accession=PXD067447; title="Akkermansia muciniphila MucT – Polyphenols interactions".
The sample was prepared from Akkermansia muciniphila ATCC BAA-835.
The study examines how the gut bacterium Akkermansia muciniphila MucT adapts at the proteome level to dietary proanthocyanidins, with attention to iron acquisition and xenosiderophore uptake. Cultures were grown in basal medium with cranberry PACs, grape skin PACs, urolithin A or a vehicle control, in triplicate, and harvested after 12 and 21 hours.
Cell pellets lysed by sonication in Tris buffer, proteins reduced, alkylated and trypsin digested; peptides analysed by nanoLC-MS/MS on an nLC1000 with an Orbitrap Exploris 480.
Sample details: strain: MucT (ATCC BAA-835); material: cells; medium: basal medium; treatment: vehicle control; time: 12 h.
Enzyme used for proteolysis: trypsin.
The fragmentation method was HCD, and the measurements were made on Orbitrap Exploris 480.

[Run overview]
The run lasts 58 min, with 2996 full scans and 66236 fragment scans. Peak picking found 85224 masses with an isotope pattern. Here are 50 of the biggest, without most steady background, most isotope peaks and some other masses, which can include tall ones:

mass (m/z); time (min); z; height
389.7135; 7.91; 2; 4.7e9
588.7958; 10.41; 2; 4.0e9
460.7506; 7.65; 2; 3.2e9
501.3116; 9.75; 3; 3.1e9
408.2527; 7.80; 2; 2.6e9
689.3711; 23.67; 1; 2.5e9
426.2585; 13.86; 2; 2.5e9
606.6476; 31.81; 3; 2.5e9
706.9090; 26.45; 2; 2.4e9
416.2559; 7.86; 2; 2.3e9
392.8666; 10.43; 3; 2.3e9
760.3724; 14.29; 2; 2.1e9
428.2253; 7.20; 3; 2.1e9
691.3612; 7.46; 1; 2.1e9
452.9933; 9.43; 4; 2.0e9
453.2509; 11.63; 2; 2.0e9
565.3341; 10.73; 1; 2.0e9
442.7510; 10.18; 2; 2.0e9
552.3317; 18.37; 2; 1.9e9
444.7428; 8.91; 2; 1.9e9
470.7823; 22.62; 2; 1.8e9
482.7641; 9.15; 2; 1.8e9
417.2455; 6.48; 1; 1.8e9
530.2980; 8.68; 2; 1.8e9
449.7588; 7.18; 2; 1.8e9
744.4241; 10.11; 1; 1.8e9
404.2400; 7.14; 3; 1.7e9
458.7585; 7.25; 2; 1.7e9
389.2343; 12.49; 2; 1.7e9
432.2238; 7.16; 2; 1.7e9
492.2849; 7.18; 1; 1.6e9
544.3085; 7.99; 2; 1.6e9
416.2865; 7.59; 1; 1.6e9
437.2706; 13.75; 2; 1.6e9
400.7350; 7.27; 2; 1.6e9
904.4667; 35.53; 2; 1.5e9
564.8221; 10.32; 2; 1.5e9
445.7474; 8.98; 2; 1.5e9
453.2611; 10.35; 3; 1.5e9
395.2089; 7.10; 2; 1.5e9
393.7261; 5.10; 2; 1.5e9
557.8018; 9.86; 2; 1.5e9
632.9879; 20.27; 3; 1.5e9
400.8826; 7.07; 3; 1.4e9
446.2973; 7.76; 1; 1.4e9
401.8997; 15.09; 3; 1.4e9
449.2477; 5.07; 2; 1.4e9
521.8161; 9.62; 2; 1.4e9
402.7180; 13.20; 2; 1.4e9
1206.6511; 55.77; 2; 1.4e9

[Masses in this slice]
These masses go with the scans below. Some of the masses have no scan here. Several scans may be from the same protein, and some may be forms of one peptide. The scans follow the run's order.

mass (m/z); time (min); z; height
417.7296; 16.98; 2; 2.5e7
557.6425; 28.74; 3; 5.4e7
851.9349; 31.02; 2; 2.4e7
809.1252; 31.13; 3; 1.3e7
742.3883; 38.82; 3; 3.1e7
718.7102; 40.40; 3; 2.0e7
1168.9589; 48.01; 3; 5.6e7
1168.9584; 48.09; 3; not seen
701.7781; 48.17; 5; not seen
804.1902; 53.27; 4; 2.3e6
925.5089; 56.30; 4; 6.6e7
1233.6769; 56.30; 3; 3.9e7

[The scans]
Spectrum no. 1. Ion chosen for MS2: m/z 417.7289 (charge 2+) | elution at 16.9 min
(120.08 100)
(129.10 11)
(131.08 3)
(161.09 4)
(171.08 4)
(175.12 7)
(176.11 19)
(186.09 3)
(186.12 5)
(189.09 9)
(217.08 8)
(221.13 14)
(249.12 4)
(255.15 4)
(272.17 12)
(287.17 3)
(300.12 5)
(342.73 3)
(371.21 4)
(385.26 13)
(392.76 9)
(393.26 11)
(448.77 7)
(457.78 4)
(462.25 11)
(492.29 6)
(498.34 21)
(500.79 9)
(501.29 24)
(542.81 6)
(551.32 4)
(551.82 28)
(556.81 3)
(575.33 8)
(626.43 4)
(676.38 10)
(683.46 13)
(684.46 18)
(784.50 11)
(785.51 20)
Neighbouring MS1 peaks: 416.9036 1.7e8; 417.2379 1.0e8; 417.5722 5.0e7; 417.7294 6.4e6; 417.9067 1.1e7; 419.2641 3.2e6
Putative IDs:
1) GTTLC(+71.04)LR (40%)
Assignments:
y1 175.12
y3 462.25
y4 575.33
y5 676.38
a2 131.08

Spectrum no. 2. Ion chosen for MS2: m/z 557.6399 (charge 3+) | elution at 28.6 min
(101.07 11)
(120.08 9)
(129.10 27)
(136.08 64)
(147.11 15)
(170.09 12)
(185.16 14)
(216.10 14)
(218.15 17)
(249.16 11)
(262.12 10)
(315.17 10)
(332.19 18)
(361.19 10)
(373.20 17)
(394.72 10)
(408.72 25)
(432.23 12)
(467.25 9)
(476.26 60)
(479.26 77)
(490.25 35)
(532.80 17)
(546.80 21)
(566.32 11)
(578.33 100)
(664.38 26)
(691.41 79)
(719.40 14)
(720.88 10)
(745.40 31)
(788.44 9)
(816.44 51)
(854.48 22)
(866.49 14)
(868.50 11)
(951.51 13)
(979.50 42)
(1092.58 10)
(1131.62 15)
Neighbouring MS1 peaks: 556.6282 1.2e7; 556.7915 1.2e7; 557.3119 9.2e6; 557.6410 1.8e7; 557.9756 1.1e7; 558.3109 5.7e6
Putative IDs:
1) TKRPFDAYLVFNAK at M+1 (90%)
Assignments:
y1 147.11
y2 218.15
y3 332.19
y4 479.26
y5 578.33
y6 691.41
y7 854.48
b6 745.40
b6++ 373.20
b7 816.44
b7++ 408.72
b8 979.50
b8++ 490.25
b9 1092.58
b9++ 546.80
y1-H2O 129.10
y3-NH3 315.17
a7 788.44
a8 951.51
int. FN 262.12
int. VFN 361.19
int. VFNA 432.23
F immonium 120.08
Y immonium 136.08

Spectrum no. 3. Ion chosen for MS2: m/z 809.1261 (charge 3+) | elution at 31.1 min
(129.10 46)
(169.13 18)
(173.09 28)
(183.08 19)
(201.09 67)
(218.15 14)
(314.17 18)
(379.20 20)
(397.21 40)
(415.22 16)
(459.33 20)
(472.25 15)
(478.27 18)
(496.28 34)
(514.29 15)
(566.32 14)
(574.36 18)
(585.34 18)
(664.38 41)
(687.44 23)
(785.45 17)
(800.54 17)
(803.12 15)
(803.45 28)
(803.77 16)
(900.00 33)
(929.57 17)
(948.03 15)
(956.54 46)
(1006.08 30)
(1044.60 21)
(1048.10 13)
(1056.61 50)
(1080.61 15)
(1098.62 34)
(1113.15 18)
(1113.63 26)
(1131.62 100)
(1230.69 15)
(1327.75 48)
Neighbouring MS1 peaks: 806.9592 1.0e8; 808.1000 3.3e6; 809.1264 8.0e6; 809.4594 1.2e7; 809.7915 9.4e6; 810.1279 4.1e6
Putative IDs:
1) EALTVIKTNQPVSDELLDKIAK (99%)
Assignments:
y2 218.15
y4 459.33
y5 574.36
y6 687.44
y8 929.57
y9 1044.60
y10 1131.62
y10++ 566.32
y11 1230.69
y12 1327.75
y12++ 664.38
y16++ 900.00
y17++ 956.54
y18++ 1006.08
y19++ 1056.61
y20++ 1113.15
b2 201.09
b3 314.17
b4 415.22
b5 514.29
b10 1098.62
y1-H2O 129.10
y17-NH3++ 948.03
b2-H2O 183.08
b4-H2O 397.21
b5-H2O 496.28
b10-H2O 1080.61
a2 173.09
p-H2O+++ 803.12
p-NH3+++ 803.45
int. KTNQ 472.25

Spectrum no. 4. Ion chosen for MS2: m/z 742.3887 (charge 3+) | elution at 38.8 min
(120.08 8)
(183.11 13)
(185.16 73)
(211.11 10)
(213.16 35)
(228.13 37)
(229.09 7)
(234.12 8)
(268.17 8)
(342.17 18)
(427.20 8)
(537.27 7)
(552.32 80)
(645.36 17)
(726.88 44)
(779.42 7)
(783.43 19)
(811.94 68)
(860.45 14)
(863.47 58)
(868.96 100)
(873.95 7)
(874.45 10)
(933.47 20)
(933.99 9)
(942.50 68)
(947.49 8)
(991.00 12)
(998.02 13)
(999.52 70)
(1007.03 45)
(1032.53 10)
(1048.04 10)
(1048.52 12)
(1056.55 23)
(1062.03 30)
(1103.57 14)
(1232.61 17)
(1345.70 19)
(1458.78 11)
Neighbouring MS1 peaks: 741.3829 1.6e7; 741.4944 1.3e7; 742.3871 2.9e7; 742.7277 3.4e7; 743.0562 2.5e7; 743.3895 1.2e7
Putative IDs:
1) LNNFNGLYADLRGTTLC(+71.04)LR (65%)
Assignments:
y9++ 552.32
y11++ 645.36
y12++ 726.88
y13++ 783.43
y14++ 811.94
y15++ 868.96
y16++ 942.50
y17++ 999.52
y18++ 1056.55
b2 228.13
b3 342.17
y15-NH3++ 860.45
y17-NH3++ 991.00
b2-NH3 211.11
b16-NH3++ 873.95
int. NN 229.09
F immonium 120.08
b16-NH3++ M+1 874.45

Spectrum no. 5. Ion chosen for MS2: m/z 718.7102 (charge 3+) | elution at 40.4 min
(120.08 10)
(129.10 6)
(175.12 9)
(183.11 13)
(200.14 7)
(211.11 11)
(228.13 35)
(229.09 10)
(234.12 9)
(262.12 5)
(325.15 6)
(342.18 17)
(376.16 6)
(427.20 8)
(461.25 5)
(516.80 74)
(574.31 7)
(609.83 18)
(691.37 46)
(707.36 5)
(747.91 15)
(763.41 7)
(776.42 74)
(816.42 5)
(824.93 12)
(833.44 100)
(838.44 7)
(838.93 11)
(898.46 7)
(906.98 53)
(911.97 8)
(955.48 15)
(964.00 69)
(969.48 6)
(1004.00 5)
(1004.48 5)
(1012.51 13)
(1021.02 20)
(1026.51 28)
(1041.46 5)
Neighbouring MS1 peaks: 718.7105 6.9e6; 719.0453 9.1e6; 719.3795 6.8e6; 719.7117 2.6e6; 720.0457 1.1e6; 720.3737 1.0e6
Putative IDs:
1) LNNFNGLYADLRGTTLCLR (99%)
Assignments:
y1 175.12
y7 763.41
y9++ 516.80
y10++ 574.31
y11++ 609.83
y12++ 691.37
y13++ 747.91
y14++ 776.42
y15++ 833.44
y16++ 906.98
y17++ 964.00
y18++ 1021.02
b2 228.13
b3 342.18
y15-NH3++ 824.93
y16-NH3++ 898.46
y17-NH3++ 955.48
y18-NH3++ 1012.51
b2-NH3 211.11
b3-NH3 325.15
a2 200.14
int. NN 229.09
int. NF-CO 234.12
int. NF 262.12
int. NNF 376.16
F immonium 120.08

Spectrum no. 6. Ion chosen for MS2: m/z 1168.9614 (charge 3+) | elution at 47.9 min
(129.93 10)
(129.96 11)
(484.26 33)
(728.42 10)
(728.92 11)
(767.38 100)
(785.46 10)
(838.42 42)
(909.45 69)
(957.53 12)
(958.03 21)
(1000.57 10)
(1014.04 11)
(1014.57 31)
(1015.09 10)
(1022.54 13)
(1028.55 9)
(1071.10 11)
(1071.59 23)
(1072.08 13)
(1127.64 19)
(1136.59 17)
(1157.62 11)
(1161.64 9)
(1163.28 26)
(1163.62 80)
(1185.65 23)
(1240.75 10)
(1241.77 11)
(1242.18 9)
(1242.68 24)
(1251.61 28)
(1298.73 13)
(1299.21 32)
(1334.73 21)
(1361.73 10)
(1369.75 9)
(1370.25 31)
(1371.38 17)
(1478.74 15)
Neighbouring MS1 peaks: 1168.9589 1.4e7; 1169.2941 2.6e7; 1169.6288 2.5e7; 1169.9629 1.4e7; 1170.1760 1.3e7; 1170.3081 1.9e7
Putative IDs:
1) YKDRPGIIALIGSALSSNGINIDNIAAPADHATR (90%)
Assignments:
y4 484.26
y7 767.38
y8 838.42
y9 909.45
y10 1022.54
y11 1136.59
y12 1251.61
y14 1478.74
b9 1014.57
b11 1240.75
b14++ 728.42
b19++ 957.53
b21++ 1071.10
b24++ 1242.18
b25++ 1298.73
b27++ 1369.75
p-NH3+++ 1163.28
b14++ M+1 728.92
b19++ M+1 958.03
b21++ M+1 1071.59
p-NH3+++ M+1 1163.62
b24++ M+1 1242.68

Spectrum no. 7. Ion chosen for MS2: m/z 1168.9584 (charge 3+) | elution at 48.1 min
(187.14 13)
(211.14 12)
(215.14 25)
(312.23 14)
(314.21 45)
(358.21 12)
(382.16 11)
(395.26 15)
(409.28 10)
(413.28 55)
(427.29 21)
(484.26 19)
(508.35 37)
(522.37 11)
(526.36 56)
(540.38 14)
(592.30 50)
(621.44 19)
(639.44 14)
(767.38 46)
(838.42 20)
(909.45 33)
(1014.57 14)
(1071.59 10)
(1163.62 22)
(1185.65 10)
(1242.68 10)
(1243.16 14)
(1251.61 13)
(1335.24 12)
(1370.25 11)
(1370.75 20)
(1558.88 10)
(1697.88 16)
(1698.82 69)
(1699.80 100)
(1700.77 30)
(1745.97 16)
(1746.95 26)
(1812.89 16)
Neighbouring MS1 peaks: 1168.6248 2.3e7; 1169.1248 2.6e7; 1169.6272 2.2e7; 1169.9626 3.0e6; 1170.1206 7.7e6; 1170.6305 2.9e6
Same precursor as scan 6 and at about the same time. Recurring here: scan 6's b9, y4, y7, y8, y9 and y12.
Putative IDs:
1) YKDRPGIIALIGSALSSNGINIDNIAAPADHATR (60%)
Assignments:
y4 484.26
y7 767.38
y8 838.42
y9 909.45
y12 1251.61
b9 1014.57
Another precursor seems to contribute: TIVVLLPDTGDRYLSTPLFTD, charge 2, m/z 1168.63; its peaks: b2 215.14, b3 314.21, y3 382.16, b4 413.28, b5 526.36, y5 592.30, b6 639.44

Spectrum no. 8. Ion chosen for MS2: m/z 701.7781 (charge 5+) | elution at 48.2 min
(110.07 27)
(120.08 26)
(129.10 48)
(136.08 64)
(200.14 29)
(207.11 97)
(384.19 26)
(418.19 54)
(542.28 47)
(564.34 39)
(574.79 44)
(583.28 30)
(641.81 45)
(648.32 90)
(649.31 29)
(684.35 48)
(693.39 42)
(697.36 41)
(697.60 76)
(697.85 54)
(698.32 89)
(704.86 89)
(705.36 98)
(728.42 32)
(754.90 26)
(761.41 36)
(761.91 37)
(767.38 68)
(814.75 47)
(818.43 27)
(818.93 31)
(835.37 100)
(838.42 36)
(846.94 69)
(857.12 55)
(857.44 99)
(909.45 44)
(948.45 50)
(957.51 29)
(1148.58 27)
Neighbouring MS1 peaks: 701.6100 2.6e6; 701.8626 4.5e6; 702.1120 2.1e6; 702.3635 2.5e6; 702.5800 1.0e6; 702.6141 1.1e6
The same neutral mass as scan 6, in a different charge state and at about the same time. Shared peaks include that scan's b14++, y7, y8 and y9.
Putative IDs:
1) YKDRPGIIALIGSALSSNGINIDNIAAPADHATR (60%)
Assignments:
y7 767.38
y7++ 384.19
y8 838.42
y9 909.45
b10++ 564.34
b14++ 728.42
H immonium 110.07
Y immonium 136.08

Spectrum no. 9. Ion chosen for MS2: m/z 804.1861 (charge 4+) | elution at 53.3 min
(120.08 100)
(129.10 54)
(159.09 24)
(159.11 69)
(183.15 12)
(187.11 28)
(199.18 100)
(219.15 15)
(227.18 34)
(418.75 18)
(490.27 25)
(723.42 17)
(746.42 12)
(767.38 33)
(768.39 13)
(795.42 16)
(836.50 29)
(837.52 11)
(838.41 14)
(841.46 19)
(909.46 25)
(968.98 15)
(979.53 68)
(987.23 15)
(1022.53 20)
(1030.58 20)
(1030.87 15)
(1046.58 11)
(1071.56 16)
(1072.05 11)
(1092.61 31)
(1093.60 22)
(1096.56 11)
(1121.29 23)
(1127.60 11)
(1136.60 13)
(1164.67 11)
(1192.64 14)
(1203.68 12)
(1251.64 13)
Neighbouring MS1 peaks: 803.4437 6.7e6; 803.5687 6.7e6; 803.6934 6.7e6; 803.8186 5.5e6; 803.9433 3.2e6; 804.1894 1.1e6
Against scan 6, this peptide measures about 291.15 Da lighter. The peaks in common include scan 6's y7, y8, y9, y10 and y11. Shifted by that mass: scan 6's b9 to 723.42 (b7 here).
Putative IDs:
1) DRPGIIALIGSALSSNGINIDNIAAPADHATR (90%)
Assignments:
y7 767.38
y8 838.41
y9 909.46
y10 1022.53
y11 1136.60
y19++ 968.98
b7 723.42
b8 836.50
b8++ 418.75
b12 1164.67
b21-H2O++ 1030.58

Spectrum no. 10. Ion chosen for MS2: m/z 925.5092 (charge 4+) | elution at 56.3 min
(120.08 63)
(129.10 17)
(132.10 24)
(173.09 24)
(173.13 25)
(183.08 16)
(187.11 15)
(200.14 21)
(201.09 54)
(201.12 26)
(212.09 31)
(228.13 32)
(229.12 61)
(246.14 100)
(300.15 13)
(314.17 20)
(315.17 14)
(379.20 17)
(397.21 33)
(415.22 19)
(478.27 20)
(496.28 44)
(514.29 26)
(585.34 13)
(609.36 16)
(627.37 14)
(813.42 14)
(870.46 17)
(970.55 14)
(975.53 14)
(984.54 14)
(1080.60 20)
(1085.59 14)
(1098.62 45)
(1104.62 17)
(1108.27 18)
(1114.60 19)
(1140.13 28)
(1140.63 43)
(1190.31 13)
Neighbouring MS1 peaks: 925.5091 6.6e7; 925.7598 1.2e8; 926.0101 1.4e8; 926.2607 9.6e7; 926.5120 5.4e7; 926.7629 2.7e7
Against scan 3, this peptide measures about 1273.65 Da heavier. Recurring here: that scan's b2, b3, b4, b5 and b10.
Putative IDs:
1) EALTVIKTNQPVSDELLDKIAKEIDAISAFSLNL (90%)
Assignments:
y1 132.10
y2 246.14
b2 201.09
b3 314.17
b4 415.22
b5 514.29
b6 627.37
b9 970.55
b10 1098.62
b15++ 813.42
b20++ 1104.62
b21++ 1140.13
y2-H2O 228.13
y2-NH3 229.12
b2-H2O 183.08
b4-H2O 397.21
b5-H2O 496.28
b6-H2O 609.36
b10-H2O 1080.60
a2 173.09
int. TV-CO 173.13
int. VS 187.11
int. AK 200.14
int. TV 201.12
int. IDA 300.15
int. SLN 315.17
F immonium 120.08
b21++ M+1 1140.63

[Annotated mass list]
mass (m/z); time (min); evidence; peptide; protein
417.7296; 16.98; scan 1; GTTLC(+71.04)LR (only a guess); D-3-phosphoglycerate dehydrogenase (B2UQ07), if the peptide is right
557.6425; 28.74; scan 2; TKRPFDAYLVFNAK at M+1; DNA topoisomerase (B2UQJ6)
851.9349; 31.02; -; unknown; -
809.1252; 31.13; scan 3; EALTVIKTNQPVSDELLDKIAK; D-3-phosphoglycerate dehydrogenase (B2UQ07)
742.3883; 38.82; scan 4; LNNFNGLYADLRGTTLC(+71.04)LR (uncertain); D-3-phosphoglycerate dehydrogenase (B2UQ07), if the peptide is right
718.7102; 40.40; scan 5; LNNFNGLYADLRGTTLCLR; D-3-phosphoglycerate dehydrogenase (B2UQ07)
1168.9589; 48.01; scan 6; YKDRPGIIALIGSALSSNGINIDNIAAPADHATR; D-3-phosphoglycerate dehydrogenase (B2UQ07)
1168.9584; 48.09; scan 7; YKDRPGIIALIGSALSSNGINIDNIAAPADHATR (uncertain); D-3-phosphoglycerate dehydrogenase (B2UQ07), if the peptide is right
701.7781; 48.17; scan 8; YKDRPGIIALIGSALSSNGINIDNIAAPADHATR (uncertain); D-3-phosphoglycerate dehydrogenase (B2UQ07), if the peptide is right
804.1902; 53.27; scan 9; DRPGIIALIGSALSSNGINIDNIAAPADHATR; D-3-phosphoglycerate dehydrogenase (B2UQ07)
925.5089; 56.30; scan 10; EALTVIKTNQPVSDELLDKIAKEIDAISAFSLNL; D-3-phosphoglycerate dehydrogenase (B2UQ07)
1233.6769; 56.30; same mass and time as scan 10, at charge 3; EALTVIKTNQPVSDELLDKIAKEIDAISAFSLNL; D-3-phosphoglycerate dehydrogenase (B2UQ07)

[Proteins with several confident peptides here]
- Scans 3, 5, 6, 9 and 10: 5 peptides of D-3-phosphoglycerate dehydrogenase (Amuc_0705, B2UQ07). These scans cover residues 437-523 of its 523 residues. Scans 1, 4, 7 and 8 may belong here too.